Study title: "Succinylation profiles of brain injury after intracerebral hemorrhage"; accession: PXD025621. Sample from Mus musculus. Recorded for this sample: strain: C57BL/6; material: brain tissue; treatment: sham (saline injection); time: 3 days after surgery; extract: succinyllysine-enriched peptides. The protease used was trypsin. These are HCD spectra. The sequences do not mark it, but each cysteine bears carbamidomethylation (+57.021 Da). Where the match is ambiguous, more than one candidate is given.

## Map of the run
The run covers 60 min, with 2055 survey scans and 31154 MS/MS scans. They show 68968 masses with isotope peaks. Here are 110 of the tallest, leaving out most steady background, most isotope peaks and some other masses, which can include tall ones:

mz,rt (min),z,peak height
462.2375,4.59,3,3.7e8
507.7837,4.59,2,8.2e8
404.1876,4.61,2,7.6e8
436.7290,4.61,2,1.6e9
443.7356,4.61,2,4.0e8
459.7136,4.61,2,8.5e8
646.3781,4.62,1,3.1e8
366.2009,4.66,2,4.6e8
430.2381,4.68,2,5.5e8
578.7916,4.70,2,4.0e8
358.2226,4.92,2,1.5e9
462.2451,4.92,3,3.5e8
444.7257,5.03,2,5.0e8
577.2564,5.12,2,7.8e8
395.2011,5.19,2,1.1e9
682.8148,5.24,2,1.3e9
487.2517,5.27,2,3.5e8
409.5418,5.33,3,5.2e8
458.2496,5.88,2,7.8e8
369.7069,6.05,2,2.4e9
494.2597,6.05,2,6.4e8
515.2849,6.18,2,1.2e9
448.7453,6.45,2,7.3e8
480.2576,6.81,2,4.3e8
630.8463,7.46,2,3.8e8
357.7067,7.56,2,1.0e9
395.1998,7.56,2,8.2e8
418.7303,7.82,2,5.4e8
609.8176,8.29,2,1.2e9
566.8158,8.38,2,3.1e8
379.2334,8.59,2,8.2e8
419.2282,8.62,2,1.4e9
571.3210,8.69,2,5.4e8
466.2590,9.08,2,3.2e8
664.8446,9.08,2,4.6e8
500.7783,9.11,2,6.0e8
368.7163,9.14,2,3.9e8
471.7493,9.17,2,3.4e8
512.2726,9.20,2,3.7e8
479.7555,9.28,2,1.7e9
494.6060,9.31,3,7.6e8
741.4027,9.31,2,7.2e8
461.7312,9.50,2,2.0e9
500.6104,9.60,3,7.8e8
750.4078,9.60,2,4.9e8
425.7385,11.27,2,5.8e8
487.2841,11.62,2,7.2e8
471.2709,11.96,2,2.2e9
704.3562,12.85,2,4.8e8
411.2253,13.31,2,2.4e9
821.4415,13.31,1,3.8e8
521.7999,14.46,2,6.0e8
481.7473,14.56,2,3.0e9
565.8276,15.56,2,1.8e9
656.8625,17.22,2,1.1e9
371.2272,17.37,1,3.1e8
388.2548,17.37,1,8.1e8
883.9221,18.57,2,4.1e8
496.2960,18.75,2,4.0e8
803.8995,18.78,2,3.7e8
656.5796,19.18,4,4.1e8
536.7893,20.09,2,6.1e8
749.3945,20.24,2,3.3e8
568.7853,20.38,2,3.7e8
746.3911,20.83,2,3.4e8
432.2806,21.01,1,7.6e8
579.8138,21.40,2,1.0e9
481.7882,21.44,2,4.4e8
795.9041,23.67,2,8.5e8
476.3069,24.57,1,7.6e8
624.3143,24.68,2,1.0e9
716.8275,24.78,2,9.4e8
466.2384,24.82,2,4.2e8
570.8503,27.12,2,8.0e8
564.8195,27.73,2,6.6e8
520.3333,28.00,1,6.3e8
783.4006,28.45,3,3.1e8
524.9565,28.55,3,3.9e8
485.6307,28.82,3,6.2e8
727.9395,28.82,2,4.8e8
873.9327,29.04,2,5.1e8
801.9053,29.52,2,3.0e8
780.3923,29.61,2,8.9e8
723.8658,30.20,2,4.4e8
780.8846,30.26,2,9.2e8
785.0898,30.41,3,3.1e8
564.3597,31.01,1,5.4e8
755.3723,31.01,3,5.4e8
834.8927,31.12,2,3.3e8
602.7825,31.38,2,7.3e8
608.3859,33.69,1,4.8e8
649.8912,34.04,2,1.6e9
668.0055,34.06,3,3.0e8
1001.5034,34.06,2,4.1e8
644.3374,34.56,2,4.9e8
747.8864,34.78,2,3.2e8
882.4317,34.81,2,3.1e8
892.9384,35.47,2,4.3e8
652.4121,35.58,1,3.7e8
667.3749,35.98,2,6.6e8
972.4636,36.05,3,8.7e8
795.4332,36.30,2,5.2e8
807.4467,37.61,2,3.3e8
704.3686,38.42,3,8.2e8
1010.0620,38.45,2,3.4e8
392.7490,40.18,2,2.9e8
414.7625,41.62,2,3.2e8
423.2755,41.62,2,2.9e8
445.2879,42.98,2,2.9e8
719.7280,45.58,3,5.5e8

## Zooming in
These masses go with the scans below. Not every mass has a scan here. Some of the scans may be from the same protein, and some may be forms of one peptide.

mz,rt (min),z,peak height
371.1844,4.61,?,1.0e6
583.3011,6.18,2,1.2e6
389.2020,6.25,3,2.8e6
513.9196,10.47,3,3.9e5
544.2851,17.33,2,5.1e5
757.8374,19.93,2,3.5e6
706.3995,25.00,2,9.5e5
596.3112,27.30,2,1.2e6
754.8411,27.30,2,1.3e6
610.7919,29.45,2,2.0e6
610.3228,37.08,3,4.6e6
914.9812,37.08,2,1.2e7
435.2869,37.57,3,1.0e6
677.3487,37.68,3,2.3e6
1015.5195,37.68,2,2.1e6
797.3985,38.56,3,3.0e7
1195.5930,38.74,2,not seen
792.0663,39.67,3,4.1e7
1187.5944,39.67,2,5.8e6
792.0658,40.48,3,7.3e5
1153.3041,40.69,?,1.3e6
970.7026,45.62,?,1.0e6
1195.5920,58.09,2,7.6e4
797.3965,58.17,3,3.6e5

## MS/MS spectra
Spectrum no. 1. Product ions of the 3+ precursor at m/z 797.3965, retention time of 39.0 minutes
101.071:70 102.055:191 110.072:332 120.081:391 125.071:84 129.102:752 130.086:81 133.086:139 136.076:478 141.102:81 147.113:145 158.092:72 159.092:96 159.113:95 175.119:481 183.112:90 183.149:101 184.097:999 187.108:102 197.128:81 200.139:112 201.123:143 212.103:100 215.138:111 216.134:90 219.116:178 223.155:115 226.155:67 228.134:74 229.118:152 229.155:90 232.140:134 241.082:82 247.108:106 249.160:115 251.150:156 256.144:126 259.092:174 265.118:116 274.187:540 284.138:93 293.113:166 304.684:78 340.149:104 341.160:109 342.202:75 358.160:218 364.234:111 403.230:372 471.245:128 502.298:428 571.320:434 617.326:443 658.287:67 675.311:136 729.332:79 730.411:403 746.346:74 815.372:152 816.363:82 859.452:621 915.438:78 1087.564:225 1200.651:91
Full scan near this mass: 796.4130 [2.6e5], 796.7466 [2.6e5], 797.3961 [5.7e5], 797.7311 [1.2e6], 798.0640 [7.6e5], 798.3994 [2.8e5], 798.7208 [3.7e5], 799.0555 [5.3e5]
Possible sequences:
1. M[Oxidation]VNSNLASVEELK[Succinyl]EIDVEVR [very strong, 99%]
Fragment annotation:
102.055 → E immonium
158.092 → y1-NH3
175.119 → y1
183.112 → b2-CH4SO
219.116 → a2
247.108 → b2
274.187 → y2
340.149 → int. VEE-H2O
358.160 → int. VEE
403.230 → y3
471.245 → int. ELK[Succinyl]
502.298 → y4
617.326 → y5
658.287 → b6-NH3
675.311 → b6
730.411 → y6
746.346 → b7
815.372 → b8-H2O
816.363 → b8-NH3
859.452 → y7
1087.564 → y8
1200.651 → y9

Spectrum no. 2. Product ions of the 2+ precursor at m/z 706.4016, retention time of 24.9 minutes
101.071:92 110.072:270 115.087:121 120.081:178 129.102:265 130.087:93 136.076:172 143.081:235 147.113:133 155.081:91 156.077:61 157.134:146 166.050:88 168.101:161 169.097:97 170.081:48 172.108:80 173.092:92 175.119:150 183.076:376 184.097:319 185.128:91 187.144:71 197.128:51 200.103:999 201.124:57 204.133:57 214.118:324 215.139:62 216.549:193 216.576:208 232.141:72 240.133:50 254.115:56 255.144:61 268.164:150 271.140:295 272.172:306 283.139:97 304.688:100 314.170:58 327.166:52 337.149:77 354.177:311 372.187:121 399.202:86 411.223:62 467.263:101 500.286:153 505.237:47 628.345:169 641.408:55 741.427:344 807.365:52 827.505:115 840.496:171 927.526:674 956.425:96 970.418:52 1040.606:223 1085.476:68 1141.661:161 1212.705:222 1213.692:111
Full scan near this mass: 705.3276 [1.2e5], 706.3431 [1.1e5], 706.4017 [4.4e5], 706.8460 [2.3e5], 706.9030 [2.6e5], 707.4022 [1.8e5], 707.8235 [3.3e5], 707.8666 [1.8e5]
Possible sequences:
1. AQATISVLQK[Succinyl]PR [very strong, 99%]
Fragment annotation:
101.071 → Q immonium
155.081 → int. AT-H2O
172.108 → a2
173.092 → int. AT
175.119 → y1
183.076 → b2-NH3
187.144 → int. TI-CO
197.128 → int. TI-H2O
200.103 → b2
201.124 → int. IS
215.139 → int. TI
254.115 → b3-NH3
255.144 → y2-NH3
271.140 → b3
272.172 → y2
354.177 → b4-H2O
372.187 → b4
467.263 → b5-H2O
500.286 → y3
628.345 → y4
741.427 → y5
840.496 → y6
927.526 → y7
1040.606 → y8
1141.661 → y9
1212.705 → y10

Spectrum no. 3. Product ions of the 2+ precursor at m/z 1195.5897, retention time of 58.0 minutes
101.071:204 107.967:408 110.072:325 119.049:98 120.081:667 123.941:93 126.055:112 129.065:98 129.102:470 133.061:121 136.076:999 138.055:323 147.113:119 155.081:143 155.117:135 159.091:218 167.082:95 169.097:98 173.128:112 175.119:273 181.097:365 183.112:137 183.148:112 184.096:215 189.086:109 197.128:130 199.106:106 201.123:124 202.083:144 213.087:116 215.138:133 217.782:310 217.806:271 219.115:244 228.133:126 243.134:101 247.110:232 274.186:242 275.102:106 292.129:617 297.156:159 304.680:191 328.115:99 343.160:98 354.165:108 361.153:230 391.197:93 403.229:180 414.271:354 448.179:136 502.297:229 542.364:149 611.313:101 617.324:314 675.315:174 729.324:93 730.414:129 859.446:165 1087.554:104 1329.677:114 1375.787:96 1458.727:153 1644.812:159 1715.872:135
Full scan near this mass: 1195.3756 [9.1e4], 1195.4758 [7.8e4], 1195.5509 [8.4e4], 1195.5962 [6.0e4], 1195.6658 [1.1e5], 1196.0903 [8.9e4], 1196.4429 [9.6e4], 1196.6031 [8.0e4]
Same neutral mass as scan 1, at another charge, but 19 min later. The peaks in common include that scan's y1, y2, y3, y4, y5, y6, y7 and y8.
Possible sequences:
1. M[Oxidation]VNSNLASVEELK[Succinyl]EIDVEVR [very strong, 99%]
Fragment annotation:
175.119 → y1
183.112 → b2-CH4SO
219.115 → a2
247.110 → b2
274.186 → y2
297.156 → b3-CH4SO
361.153 → b3
403.229 → y3
448.179 → b4
502.297 → y4
611.313 → b6-CH4SO
617.324 → y5
675.315 → b6
729.324 → b7-NH3
730.414 → y6
859.446 → y7
1087.554 → y8
1329.677 → y10
1458.727 → y11
1644.812 → y13
1715.872 → y14

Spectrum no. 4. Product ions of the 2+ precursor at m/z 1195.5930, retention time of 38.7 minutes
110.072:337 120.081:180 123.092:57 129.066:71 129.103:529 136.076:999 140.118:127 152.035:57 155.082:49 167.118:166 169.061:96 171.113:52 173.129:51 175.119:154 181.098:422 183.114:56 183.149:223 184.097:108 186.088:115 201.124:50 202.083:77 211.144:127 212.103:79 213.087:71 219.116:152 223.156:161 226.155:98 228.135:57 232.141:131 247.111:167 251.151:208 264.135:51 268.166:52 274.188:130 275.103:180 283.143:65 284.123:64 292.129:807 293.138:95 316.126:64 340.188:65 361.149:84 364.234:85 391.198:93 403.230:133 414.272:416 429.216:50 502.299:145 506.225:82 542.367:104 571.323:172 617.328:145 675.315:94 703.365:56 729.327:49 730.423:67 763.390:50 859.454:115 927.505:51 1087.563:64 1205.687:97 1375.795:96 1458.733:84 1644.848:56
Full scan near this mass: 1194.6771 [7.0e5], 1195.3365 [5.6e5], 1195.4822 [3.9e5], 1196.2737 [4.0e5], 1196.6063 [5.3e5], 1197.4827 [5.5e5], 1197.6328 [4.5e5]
The same neutral mass as scan 1, in a different charge state and at about the same time. Shared peaks include scan 1's b6, y1, y2, y3, y4, y5, y7 and y8.
Possible sequences:
1. M[Oxidation]VNSNLASVEELK[Succinyl]EIDVEVR [very strong, 99%]
Fragment annotation:
175.119 → y1
183.114 → b2-CH4SO
219.116 → a2
247.111 → b2
274.188 → y2
403.230 → y3
502.299 → y4
617.328 → y5
675.315 → b6
729.327 → b7-NH3
859.454 → y7
1087.563 → y8
1458.733 → y11
1644.848 → y13

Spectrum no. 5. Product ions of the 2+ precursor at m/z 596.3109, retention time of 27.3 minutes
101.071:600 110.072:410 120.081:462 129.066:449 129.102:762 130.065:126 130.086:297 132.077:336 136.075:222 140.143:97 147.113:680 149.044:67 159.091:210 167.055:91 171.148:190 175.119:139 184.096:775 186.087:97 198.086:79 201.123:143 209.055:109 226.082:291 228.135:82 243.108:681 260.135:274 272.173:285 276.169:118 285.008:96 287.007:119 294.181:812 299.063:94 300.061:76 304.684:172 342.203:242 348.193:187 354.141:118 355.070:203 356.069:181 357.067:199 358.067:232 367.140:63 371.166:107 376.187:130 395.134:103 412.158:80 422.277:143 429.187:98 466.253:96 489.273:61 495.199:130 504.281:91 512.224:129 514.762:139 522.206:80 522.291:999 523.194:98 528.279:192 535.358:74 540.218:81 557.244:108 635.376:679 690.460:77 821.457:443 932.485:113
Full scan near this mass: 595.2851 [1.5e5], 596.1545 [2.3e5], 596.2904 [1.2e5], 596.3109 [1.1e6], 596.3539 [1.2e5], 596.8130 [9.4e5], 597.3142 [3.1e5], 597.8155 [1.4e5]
Possible sequences:
1. GANQWIK[Succinyl]FK [very strong, 99%]
Fragment annotation:
101.071 → a2
120.081 → F immonium
129.066 → b2
129.102 → y1-H2O
130.086 → y1-NH3
147.113 → y1
159.091 → W immonium
186.087 → int. AN
226.082 → b3-NH3
243.108 → b3
276.169 → y2-H2O
294.181 → y2
342.203 → int. IK[Succinyl]
348.193 → int. K[Succinyl]F-CO
354.141 → b4-NH3
371.166 → b4
376.187 → int. K[Succinyl]F
429.187 → int. NQW
489.273 → int. IK[Succinyl]F
504.281 → y3-H2O
522.291 → y3
528.279 → int. WIK[Succinyl]
540.218 → b5-NH3
557.244 → b5
635.376 → y4
821.457 → y5
932.485 → y6-NH3

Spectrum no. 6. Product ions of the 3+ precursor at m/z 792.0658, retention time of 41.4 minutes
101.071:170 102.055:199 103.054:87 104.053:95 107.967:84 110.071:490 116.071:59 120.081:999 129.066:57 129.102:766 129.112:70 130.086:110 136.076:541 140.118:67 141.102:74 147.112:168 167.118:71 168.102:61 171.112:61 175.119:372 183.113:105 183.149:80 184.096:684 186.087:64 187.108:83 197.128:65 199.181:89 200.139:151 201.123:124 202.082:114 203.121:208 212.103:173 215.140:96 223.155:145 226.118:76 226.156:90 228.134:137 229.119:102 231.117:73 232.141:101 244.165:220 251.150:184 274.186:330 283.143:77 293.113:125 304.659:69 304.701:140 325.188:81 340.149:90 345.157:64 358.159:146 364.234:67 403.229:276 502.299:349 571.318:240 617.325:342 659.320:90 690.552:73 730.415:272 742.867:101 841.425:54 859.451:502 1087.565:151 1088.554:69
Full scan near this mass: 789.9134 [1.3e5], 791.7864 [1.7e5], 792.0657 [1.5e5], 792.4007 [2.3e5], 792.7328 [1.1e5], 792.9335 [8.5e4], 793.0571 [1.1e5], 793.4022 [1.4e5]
Compared with scan 3, the neutral mass is about 15.99 Da lighter. Shared peaks include scan 3's y1, y2, y3, y4, y5, y6, y7 and y8. Moved by the same mass: scan 3's b2 to 231.117, b3 to 345.157, b6 to 659.320.
Possible sequences:
1. MVNSNLASVEELK[Succinyl]EIDVEVR [very strong, 99%]
Fragment annotation:
102.055 → E immonium
104.053 → M immonium
129.112 → R immonium
175.119 → y1
203.121 → a2
231.117 → b2
274.186 → y2
340.149 → int. VEE-H2O
345.157 → b3
358.159 → int. VEE
403.229 → y3
502.299 → y4
617.325 → y5
659.320 → b6
730.415 → y6
859.451 → y7
1087.565 → y8

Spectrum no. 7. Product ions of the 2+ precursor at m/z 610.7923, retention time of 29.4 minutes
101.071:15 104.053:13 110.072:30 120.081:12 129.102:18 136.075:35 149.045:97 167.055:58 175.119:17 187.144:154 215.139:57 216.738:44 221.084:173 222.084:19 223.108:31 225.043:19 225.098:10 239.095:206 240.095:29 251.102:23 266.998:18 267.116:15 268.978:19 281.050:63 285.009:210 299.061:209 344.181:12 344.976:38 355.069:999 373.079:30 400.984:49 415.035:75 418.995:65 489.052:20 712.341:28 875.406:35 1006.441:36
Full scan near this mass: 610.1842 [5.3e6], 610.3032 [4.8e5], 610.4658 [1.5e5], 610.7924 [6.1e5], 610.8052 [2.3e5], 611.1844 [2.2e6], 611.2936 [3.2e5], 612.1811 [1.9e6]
Possible sequences:
1. TLMYSYWTR [moderate, 75%]
2. something else [very weak, 25%]
Fragment annotation:
104.053 → M immonium
136.075 → Y immonium
175.119 → y1
187.144 → a2
215.139 → b2
712.341 → y5
875.406 → y6
1006.441 → y7

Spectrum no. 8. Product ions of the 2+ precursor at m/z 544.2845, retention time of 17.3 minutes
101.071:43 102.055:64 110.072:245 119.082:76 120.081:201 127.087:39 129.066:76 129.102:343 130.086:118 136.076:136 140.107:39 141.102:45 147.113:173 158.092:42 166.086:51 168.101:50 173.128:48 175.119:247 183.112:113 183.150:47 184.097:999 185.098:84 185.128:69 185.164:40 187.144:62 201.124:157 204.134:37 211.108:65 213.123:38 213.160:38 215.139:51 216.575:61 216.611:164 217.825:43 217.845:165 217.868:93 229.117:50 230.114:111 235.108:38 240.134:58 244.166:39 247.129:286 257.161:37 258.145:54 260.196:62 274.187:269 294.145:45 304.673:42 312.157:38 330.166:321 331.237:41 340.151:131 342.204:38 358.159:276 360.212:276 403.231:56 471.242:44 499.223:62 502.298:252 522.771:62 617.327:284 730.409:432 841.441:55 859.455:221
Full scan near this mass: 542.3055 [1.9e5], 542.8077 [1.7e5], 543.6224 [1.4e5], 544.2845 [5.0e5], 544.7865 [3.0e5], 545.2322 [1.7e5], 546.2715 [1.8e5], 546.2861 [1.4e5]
Relative to scan 6, this peptide measures about 1286.62 Da lighter. The peaks in common include scan 6's y1, y2, y3, y4, y5, y6 and y7.
Possible sequences:
1. K[Succinyl]EIDVEVR [strong, 90%]
Fragment annotation:
102.055 → E immonium
158.092 → y1-NH3
175.119 → y1
201.124 → a1
257.161 → y2-NH3
274.187 → y2
330.166 → a2
340.151 → b2-H2O
358.159 → b2
403.231 → y3
471.242 → b3
502.298 → y4
617.327 → y5
730.409 → y6
841.441 → y7-H2O
859.455 → y7

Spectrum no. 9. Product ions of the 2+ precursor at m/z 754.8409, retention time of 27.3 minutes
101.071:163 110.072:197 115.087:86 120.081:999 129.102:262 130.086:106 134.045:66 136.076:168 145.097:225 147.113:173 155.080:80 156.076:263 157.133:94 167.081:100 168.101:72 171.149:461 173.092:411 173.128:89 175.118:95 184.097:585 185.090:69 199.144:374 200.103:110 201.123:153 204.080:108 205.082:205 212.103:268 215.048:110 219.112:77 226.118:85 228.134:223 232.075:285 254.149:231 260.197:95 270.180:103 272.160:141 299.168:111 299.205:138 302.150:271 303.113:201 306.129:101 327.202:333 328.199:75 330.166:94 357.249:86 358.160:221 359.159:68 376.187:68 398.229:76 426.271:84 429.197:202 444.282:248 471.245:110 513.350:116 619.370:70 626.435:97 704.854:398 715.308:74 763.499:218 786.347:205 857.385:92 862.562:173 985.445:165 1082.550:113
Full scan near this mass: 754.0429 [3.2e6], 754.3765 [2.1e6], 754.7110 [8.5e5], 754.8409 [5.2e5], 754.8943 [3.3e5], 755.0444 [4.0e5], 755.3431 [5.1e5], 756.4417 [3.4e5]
Possible sequences:
1. K[Succinyl]EIEDAAQFATAD [strong, 90%]
Fragment annotation:
101.071 → Q immonium
120.081 → F immonium
134.045 → y1
201.123 → a1
205.082 → y2
306.129 → y3
330.166 → a2
358.160 → b2
359.159 → y4-H2O
429.197 → b7++
471.245 → b3
715.308 → b5
786.347 → b6
857.385 → b7
985.445 → b8

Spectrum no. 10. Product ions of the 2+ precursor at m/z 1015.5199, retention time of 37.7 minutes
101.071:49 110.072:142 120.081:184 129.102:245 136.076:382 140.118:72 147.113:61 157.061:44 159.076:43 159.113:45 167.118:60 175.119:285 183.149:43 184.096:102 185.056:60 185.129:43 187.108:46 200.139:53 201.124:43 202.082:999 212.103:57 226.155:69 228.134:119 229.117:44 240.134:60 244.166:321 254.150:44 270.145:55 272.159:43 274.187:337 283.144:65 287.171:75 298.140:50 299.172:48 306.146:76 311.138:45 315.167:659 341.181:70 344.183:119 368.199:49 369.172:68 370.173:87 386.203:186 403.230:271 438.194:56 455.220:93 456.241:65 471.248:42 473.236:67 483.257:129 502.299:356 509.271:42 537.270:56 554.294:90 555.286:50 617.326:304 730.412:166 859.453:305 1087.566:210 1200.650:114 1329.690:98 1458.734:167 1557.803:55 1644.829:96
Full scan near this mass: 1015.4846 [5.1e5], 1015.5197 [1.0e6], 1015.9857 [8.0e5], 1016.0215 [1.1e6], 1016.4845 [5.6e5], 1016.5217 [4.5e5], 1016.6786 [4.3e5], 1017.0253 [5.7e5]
Compared with scan 6, this peptide measures about 344.15 Da lighter. Recurring here: scan 6's y1, y2, y3, y4, y5, y6, y7 and y8. Shifted by that mass: scan 6's b6 to 315.167 (b3 here).
Possible sequences:
1. SNLASVEELK[Succinyl]EIDVEVR [strong, 90%]
Fragment annotation:
159.076 → int. AS
159.113 → int. SV-CO
175.119 → y1
185.056 → b2-NH3
185.129 → int. LA
187.108 → int. SV
200.139 → int. NL-CO
201.124 → int. VE-CO
202.082 → b2
228.134 → int. NL
229.117 → int. VE
254.150 → int. LAS-H2O
272.159 → int. LAS
274.187 → y2
287.171 → a3
298.140 → b3-NH3
299.172 → int. NLA
315.167 → b3
386.203 → b4
403.230 → y3
471.248 → int. ELK[Succinyl]
473.236 → b5
502.299 → y4
554.294 → b6-H2O
617.326 → y5
730.412 → y6
859.453 → y7
1087.566 → y8
1200.650 → y9
1329.690 → y10
1458.734 → y11
1557.803 → y12
1644.829 → y13

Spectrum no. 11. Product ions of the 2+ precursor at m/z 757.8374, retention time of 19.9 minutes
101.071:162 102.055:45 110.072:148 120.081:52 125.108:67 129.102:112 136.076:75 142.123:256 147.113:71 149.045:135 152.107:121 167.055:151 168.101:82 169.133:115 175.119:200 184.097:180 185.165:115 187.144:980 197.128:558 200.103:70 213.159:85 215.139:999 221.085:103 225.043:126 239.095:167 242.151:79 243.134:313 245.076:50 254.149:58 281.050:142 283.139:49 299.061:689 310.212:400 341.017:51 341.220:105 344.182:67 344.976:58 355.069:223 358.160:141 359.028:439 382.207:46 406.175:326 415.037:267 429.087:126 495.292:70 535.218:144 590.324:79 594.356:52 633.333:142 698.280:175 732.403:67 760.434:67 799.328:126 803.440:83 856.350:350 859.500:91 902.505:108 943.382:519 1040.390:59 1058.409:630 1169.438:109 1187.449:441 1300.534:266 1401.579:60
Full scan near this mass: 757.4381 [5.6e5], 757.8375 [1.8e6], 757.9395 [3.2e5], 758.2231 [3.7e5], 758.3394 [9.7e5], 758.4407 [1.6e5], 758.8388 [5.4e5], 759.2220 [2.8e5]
Possible sequences:
1. LTLEDSGTYECRA [strong, 90%]
Fragment annotation:
102.055 → E immonium
136.076 → Y immonium
187.144 → a2
197.128 → b2-H2O
215.139 → b2
245.076 → int. ED
310.212 → b3-H2O
535.218 → y4
698.280 → y5
799.328 → y6
856.350 → y7
943.382 → y8
1040.390 → y9-H2O
1058.409 → y9
1169.438 → y10-H2O
1187.449 → y10
1300.534 → y11
1401.579 → y12

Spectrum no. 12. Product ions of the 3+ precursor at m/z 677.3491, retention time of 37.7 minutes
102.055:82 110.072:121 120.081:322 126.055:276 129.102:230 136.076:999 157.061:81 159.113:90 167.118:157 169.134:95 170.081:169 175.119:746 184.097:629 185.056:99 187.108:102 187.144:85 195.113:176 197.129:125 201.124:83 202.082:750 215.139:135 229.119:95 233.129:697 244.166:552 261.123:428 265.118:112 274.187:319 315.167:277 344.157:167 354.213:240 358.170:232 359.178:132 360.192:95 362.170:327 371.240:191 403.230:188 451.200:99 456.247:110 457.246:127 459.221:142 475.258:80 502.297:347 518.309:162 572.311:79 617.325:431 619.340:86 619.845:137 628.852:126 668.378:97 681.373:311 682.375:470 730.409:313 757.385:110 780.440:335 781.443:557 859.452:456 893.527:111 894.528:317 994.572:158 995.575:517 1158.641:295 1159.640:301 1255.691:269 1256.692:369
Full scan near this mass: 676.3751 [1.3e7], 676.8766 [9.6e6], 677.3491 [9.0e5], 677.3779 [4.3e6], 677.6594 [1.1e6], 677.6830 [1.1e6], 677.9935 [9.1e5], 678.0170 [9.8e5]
Same neutral mass as scan 10, at another charge and at about the same time. Shared peaks include scan 10's b3, y1, y2, y3, y4, y5, y6 and y7.
Possible sequences:
1. SNLASVEELK[Succinyl]EIDVEVR [strong, 90%]
Fragment annotation:
102.055 → E immonium
175.119 → y1
185.056 → b2-NH3
202.082 → b2
274.187 → y2
315.167 → b3
403.230 → y3
502.297 → y4
617.325 → y5
730.409 → y6
859.452 → y7

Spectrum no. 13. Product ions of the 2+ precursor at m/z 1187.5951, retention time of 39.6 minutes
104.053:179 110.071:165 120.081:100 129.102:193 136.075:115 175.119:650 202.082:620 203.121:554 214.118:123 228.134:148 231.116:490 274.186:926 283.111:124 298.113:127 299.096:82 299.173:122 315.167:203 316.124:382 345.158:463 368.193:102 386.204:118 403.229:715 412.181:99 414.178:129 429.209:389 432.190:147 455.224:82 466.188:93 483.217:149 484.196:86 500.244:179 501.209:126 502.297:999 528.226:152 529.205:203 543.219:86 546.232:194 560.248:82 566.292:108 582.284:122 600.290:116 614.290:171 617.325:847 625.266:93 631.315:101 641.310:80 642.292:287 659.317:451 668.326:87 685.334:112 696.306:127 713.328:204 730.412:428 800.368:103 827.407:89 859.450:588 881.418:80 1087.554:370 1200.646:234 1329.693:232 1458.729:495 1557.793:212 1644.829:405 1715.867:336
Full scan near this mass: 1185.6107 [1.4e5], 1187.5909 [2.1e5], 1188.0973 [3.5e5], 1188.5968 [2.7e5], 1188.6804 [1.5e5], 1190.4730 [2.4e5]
Same neutral mass as scan 6, at another charge, but 2 min earlier. Recurring here: that scan's y1, y2, y3, y4, y5, y6, y7 and y8.
Possible sequences:
1. MVNSNLASVEELK[Succinyl]EIDVEVR [very strong, 99%]
Fragment annotation:
104.053 → M immonium
175.119 → y1
202.082 → int. NS
203.121 → a2
214.118 → int. VN
228.134 → int. NL
231.116 → b2
274.186 → y2
298.113 → int. NSN-H2O
299.173 → int. NLA
315.167 → int. SNL
316.124 → int. NSN
345.158 → b3
386.204 → y3-NH3
403.229 → y3
414.178 → b4-H2O
429.209 → int. NSNL
432.190 → b4
502.297 → y4
528.226 → b5-H2O
529.205 → b5-NH3
546.232 → b5
600.290 → int. EELK[Succinyl]
617.325 → y5
641.310 → b6-H2O
642.292 → b6-NH3
659.317 → b6
713.328 → b7-NH3
730.412 → y6
859.450 → y7
1087.554 → y8
1200.646 → y9
1329.693 → y10
1458.729 → y11
1557.793 → y12
1644.829 → y13
1715.867 → y14

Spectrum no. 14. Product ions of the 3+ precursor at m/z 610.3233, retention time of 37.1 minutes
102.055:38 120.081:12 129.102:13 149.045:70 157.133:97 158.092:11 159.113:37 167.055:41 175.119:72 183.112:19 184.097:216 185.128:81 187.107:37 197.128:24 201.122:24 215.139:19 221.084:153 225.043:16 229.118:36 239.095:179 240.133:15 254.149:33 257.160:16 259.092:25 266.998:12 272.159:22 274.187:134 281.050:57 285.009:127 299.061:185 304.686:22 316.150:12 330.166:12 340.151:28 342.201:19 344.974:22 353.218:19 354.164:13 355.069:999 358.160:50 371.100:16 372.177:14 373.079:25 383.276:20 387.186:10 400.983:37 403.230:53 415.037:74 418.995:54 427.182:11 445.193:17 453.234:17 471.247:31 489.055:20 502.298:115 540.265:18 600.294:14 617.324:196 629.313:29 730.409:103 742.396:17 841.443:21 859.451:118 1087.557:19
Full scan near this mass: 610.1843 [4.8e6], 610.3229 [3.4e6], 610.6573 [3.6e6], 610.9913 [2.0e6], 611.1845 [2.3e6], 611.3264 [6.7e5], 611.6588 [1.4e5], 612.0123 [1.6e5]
Compared with scan 10, the neutral mass is about 201.08 Da lighter. Shared peaks include scan 10's y1, y2, y3, y4, y5, y6, y7 and y8. Shifted by that mass: scan 10's b4 to 185.128 (b2 here), b5 to 272.159 (b3 here).
Possible sequences:
1. LASVEELK[Succinyl]EIDVEVR [strong, 90%]
Fragment annotation:
102.055 → E immonium
157.133 → a2
158.092 → y1-NH3
175.119 → y1
185.128 → b2
254.149 → b3-H2O
257.160 → y2-NH3
272.159 → b3
274.187 → y2
316.150 → int. SVE
340.151 → int. VEE-H2O
353.218 → b4-H2O
354.164 → int. EEL-H2O
358.160 → int. VEE
372.177 → int. EEL
387.186 → int. ASVE
403.230 → y3
445.193 → int. SVEE
453.234 → int. ELK[Succinyl]-H2O
471.247 → int. ELK[Succinyl]
502.298 → y4
600.294 → y5-NH3
617.324 → y5
629.313 → b6
730.409 → y6
742.396 → b7
841.443 → y7-H2O
859.451 → y7
1087.557 → y8

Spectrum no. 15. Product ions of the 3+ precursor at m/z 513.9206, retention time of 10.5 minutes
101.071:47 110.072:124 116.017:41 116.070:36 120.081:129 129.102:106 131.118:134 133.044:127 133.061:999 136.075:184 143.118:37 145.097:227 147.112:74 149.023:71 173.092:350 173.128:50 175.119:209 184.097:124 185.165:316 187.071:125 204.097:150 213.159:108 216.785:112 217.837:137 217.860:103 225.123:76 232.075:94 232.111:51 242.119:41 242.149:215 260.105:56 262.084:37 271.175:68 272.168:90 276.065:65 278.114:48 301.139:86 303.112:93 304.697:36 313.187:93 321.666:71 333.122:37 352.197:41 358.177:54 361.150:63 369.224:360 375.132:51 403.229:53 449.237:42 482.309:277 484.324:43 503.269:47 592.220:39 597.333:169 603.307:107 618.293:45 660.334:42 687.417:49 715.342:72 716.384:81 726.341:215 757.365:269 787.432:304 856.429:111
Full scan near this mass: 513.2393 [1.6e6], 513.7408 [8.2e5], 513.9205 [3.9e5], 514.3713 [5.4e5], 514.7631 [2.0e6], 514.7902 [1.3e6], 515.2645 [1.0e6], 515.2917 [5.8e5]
Possible sequences:
1. K[Succinyl]RPDEVPDAGPMK [moderate, 75%]
2. something else [very weak, 25%]
Fragment annotation:
129.102 → y1-H2O
147.112 → y1
301.139 → y6-NH3++
358.177 → y7++
503.269 → y5
618.293 → y6
715.342 → y7
726.341 → b5
Looks chimeric with: TAVCDIPPR/2 at m/z 514.76, with b2 173.092, y1 175.119, y3 369.224, y4 482.309, y5 597.333, y6 757.365, y7 856.429

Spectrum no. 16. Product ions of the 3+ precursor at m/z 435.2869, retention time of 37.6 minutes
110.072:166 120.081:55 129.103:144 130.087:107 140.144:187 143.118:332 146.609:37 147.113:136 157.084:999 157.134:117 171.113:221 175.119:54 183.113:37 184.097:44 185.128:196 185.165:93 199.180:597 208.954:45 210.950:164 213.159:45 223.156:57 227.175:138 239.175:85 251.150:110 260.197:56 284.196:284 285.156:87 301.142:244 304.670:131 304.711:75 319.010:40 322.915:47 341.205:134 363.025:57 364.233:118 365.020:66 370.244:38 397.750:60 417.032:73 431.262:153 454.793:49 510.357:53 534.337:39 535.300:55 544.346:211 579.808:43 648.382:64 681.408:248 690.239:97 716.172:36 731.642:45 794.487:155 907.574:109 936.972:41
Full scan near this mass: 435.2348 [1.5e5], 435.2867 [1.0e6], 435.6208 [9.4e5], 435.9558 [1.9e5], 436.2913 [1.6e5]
Possible sequences:
1. ILAVILHLGNLK [very strong, 99%]
Fragment annotation:
110.072 → H immonium
129.103 → y1-H2O
130.087 → y1-NH3
147.113 → y1
199.180 → a2
227.175 → b2
260.197 → y2
284.196 → int. LAV
285.156 → int. LGN
341.205 → y6++
364.233 → int. ILH
397.750 → y7++
431.262 → y4
544.346 → y5
681.408 → y6
794.487 → y7
907.574 → y8

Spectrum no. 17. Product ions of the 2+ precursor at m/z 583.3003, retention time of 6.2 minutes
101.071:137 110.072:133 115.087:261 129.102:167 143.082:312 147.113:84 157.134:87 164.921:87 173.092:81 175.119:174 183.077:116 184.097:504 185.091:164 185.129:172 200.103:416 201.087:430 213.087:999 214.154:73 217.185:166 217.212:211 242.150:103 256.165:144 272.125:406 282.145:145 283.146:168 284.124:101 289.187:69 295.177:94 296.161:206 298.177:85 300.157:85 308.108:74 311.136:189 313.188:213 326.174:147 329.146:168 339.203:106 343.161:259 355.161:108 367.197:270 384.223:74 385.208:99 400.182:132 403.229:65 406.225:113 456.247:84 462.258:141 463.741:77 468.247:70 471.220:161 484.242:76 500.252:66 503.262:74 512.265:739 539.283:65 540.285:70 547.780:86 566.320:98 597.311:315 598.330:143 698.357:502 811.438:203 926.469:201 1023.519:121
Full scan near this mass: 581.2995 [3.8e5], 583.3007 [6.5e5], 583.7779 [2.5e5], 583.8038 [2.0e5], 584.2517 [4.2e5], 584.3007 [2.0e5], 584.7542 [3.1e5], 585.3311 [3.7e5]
Possible sequences:
1. AAPDITGHK[Succinyl]R [very strong, 99%]
Fragment annotation:
110.072 → H immonium
115.087 → a2
143.082 → b2
175.119 → y1
284.124 → int. APD
326.174 → int. PDI
355.161 → b4
403.229 → y2
406.225 → y6++
463.741 → y7++
468.247 → b5
484.242 → int. PDITG
503.262 → y8-H2O++
512.265 → y8++
540.285 → y3
547.780 → y9++
597.311 → y4
698.357 → y5
811.438 → y6
926.469 → y7
1023.519 → y8

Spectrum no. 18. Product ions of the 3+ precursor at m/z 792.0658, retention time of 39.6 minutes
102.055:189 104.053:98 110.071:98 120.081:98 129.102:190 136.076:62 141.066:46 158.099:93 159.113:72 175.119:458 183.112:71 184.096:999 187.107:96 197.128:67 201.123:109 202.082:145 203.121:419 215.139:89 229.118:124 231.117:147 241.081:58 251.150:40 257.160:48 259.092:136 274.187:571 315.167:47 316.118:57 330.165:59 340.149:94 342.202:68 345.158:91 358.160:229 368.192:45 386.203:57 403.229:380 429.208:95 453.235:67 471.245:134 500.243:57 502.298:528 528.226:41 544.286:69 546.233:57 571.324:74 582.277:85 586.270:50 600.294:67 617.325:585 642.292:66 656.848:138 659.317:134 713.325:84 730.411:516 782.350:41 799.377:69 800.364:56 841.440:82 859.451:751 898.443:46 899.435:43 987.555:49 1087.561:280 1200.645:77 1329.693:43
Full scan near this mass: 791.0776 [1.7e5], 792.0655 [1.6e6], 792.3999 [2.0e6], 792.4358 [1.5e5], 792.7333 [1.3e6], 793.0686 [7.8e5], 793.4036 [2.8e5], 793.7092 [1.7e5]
Same precursor as scan 6, but 2 min earlier. Recurring here: that scan's y1, y2, y3, y4, y5, y6, y7 and y8.
Possible sequences:
1. MVNSNLASVEELK[Succinyl]EIDVEVR [very strong, 99%]
Fragment annotation:
102.055 → E immonium
104.053 → M immonium
159.113 → int. SV-CO
175.119 → y1
187.107 → int. SV
201.123 → int. VE-CO
202.082 → int. NS
203.121 → a2
229.118 → int. VE
231.117 → b2
241.081 → int. EE-H2O
257.160 → y2-NH3
259.092 → int. EE
274.187 → y2
315.167 → int. SNL
330.165 → int. K[Succinyl]E-CO
340.149 → int. K[Succinyl]E-H2O
342.202 → int. LK[Succinyl]
345.158 → b3
358.160 → int. K[Succinyl]E
386.203 → y3-NH3
403.229 → y3
429.208 → int. NSNL
453.235 → int. ELK[Succinyl]-H2O
471.245 → int. ELK[Succinyl]
502.298 → y4
528.226 → b5-H2O
544.286 → y8++
546.233 → b5
586.270 → int. K[Succinyl]EID
600.294 → y5-NH3
617.325 → y5
642.292 → b6-NH3
659.317 → b6
713.325 → b7-NH3
730.411 → y6
799.377 → b8-H2O
800.364 → b8-NH3
841.440 → y7-H2O
859.451 → y7
898.443 → b9-H2O
899.435 → b9-NH3
1087.561 → y8
1200.645 → y9
1329.693 → y10

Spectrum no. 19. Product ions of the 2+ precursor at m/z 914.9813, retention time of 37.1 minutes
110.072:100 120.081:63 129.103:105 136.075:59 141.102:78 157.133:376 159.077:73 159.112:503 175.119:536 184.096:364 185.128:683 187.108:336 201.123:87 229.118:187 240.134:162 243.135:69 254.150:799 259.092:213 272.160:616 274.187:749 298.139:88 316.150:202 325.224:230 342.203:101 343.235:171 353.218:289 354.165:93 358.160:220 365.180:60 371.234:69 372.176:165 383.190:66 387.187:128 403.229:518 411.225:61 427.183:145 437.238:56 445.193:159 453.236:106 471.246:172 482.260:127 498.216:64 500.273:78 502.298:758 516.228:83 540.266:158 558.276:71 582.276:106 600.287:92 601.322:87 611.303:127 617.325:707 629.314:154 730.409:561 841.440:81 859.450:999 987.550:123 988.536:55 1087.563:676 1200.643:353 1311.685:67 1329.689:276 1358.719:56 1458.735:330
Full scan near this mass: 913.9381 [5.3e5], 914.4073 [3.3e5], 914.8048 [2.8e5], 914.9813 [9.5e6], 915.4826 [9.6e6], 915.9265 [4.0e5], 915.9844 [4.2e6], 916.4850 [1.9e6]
The same neutral mass as scan 14, in a different charge state and at about the same time. The peaks in common include scan 14's y1, y2, y3, y4, y5, y6, y7 and y8.
Possible sequences:
1. LASVEELK[Succinyl]EIDVEVR [strong, 90%]
Fragment annotation:
157.133 → a2
159.077 → int. AS
159.112 → int. SV-CO
175.119 → y1
185.128 → b2
187.108 → int. SV
201.123 → int. VE-CO
229.118 → int. VE
243.135 → int. EL
254.150 → b3-H2O
259.092 → int. EE
272.160 → b3
274.187 → y2
298.139 → int. SVE-H2O
316.150 → int. SVE
342.203 → int. LK[Succinyl]
353.218 → b4-H2O
354.165 → int. EEL-H2O
358.160 → int. K[Succinyl]E
372.176 → int. EEL
387.187 → int. ASVE
403.229 → y3
445.193 → int. SVEE
453.236 → int. ELK[Succinyl]-H2O
471.246 → int. ELK[Succinyl]
482.260 → b5-H2O
500.273 → b5
502.298 → y4
600.287 → int. EELK[Succinyl]
601.322 → a6
611.303 → b6-H2O
617.325 → y5
629.314 → b6
730.409 → y6
841.440 → y7-H2O
859.450 → y7
1087.563 → y8
1200.643 → y9
1311.685 → y10-H2O
1329.689 → y10
1458.735 → y11

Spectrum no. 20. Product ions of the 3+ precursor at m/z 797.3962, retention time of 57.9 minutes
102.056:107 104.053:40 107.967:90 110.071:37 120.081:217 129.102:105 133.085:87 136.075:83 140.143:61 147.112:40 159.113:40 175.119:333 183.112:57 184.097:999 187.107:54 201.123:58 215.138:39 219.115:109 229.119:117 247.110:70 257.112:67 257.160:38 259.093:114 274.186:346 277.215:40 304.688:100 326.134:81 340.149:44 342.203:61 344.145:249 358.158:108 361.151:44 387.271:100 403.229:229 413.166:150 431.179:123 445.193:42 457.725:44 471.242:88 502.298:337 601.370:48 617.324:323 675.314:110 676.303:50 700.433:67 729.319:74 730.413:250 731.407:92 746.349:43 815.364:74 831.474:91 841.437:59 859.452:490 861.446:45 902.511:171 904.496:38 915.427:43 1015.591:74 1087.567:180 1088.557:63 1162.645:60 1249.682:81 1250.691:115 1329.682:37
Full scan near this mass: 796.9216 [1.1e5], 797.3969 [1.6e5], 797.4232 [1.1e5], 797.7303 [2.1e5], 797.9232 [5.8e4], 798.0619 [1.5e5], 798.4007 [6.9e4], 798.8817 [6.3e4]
The same precursor as scan 1, but 19 min later. Shared peaks include scan 1's y1, y2, y3, y4, y5, y6, y7 and y8.
Possible sequences:
1. M[Oxidation]VNSNLASVEELK[Succinyl]EIDVEVR [very strong, 99%]
Fragment annotation:
102.056 → E immonium
104.053 → M immonium
159.113 → int. SV-CO
175.119 → y1
183.112 → b2-CH4SO
187.107 → int. SV
201.123 → int. VE-CO
219.115 → a2
229.119 → int. VE
247.110 → b2
257.160 → y2-NH3
259.093 → int. EE
274.186 → y2
326.134 → int. DVE-H2O
340.149 → int. K[Succinyl]E-H2O
342.203 → int. LK[Succinyl]
344.145 → int. DVE
358.158 → int. K[Succinyl]E
361.151 → b3
403.229 → y3
445.193 → int. SVEE
471.242 → int. ELK[Succinyl]
502.298 → y4
617.324 → y5
675.314 → b6
729.319 → b7-NH3
730.413 → y6
746.349 → b7
815.364 → b8-H2O
841.437 → y7-H2O
859.452 → y7
915.427 → b9-NH3
1087.567 → y8
1329.682 → y10

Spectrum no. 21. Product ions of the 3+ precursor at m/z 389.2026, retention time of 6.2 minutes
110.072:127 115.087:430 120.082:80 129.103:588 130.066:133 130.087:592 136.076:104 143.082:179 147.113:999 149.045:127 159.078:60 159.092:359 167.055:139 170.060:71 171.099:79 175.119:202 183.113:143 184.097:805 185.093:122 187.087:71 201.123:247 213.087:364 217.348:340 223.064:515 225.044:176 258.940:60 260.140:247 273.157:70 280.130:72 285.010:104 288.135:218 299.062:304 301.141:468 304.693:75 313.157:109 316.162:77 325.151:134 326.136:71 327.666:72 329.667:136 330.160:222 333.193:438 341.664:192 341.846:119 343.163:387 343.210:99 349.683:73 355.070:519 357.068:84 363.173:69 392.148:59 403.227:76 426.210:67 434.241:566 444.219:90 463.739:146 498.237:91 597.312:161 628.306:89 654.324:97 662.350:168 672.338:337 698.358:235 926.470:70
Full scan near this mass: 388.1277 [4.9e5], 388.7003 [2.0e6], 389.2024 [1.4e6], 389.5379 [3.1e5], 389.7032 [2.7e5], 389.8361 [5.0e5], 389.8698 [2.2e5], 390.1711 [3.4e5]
The same neutral mass as scan 17, at another charge and at about the same time. Shared peaks include that scan's b2, y1, y2, y4, y5, y7 and y7++.
Possible sequences:
1. AAPDITGHK[Succinyl]R [strong, 90%]
Fragment annotation:
110.072 → H immonium
115.087 → a2
143.082 → b2
175.119 → y1
341.846 → y8+++
349.683 → y5++
403.227 → y2
463.739 → y7++
597.312 → y4
698.358 → y5
926.470 → y7

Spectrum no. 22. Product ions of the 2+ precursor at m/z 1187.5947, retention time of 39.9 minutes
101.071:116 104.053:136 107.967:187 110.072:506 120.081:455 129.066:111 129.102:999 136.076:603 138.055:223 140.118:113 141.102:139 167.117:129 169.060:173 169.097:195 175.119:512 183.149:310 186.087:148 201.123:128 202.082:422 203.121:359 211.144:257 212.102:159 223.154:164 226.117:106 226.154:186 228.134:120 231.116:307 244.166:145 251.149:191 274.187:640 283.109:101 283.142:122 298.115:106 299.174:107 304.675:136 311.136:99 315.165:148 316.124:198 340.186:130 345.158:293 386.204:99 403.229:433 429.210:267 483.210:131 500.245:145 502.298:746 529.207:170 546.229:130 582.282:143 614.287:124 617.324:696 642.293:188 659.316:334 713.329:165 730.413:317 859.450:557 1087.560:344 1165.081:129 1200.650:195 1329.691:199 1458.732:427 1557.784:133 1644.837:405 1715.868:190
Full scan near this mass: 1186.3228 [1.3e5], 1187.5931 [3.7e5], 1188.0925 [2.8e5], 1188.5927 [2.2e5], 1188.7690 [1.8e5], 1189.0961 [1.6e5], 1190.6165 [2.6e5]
Same neutral mass as scan 6, at another charge. The peaks in common include scan 6's y1, y2, y3, y4, y5, y6, y7 and y8.
Possible sequences:
1. MVNSNLASVEELK[Succinyl]EIDVEVR [very strong, 99%]
Fragment annotation:
104.053 → M immonium
175.119 → y1
202.082 → int. NS
203.121 → a2
228.134 → int. NL
231.116 → b2
274.187 → y2
298.115 → int. NSN-H2O
299.174 → int. NLA
315.165 → int. SNL
316.124 → int. NSN
345.158 → b3
386.204 → y3-NH3
403.229 → y3
429.210 → int. NSNL
502.298 → y4
529.207 → b5-NH3
546.229 → b5
617.324 → y5
642.293 → b6-NH3
659.316 → b6
713.329 → b7-NH3
730.413 → y6
859.450 → y7
1087.560 → y8
1200.650 → y9
1329.691 → y10
1458.732 → y11
1557.784 → y12
1644.837 → y13
1715.868 → y14

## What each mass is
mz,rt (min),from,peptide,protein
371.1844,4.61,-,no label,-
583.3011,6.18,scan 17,AAPDITGHK[Succinyl]R,Nptn
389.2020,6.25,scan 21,AAPDITGHK[Succinyl]R,Nptn
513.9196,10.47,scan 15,K[Succinyl]RPDEVPDAGPMK (uncertain),"a variant or close relative of Nptn, if the peptide is right"
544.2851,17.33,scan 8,K[Succinyl]EIDVEVR,Pdha1
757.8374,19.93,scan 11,LTLEDSGTYECRA,Nptn
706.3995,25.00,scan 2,AQATISVLQK[Succinyl]PR,Nptn
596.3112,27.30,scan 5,GANQWIK[Succinyl]FK,Pdha1
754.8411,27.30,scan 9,K[Succinyl]EIEDAAQFATAD,Pdha1
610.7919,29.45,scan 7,TLMYSYWTR (uncertain),"Nptn, if the peptide is right"
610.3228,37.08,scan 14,LASVEELK[Succinyl]EIDVEVR,Pdha1
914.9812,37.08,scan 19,LASVEELK[Succinyl]EIDVEVR,Pdha1
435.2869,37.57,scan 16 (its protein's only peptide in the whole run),ILAVILHLGNLK,Myo1d (rests on one peptide)
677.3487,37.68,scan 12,SNLASVEELK[Succinyl]EIDVEVR,Pdha1
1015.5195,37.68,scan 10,SNLASVEELK[Succinyl]EIDVEVR,Pdha1
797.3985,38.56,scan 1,M[Oxidation]VNSNLASVEELK[Succinyl]EIDVEVR,Pdha1
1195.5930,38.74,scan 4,M[Oxidation]VNSNLASVEELK[Succinyl]EIDVEVR,Pdha1
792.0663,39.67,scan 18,MVNSNLASVEELK[Succinyl]EIDVEVR,Pdha1
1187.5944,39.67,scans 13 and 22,MVNSNLASVEELK[Succinyl]EIDVEVR,Pdha1
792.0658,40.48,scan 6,MVNSNLASVEELK[Succinyl]EIDVEVR,Pdha1
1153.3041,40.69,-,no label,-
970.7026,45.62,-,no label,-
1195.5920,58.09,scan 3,M[Oxidation]VNSNLASVEELK[Succinyl]EIDVEVR,Pdha1
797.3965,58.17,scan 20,M[Oxidation]VNSNLASVEELK[Succinyl]EIDVEVR,Pdha1

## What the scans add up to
- Scans 1, 3, 4, 5, 6, 8, 9, 10, 12, 13, 14, 18, 19, 20 and 22: 6 peptides of Pyruvate dehydrogenase E1 component subunit alpha, somatic form, mitochondrial (Pdha1, P35486). These scans cover residues 324-356 and 379-387 of its 390 residues.
- Scans 2, 11, 17 and 21: 3 peptides of Neuroplastin (Nptn, P97300). These scans cover residues 106-118, 138-149 and 235-244 of its 397 residues. Scans 7 and 15 may belong here too.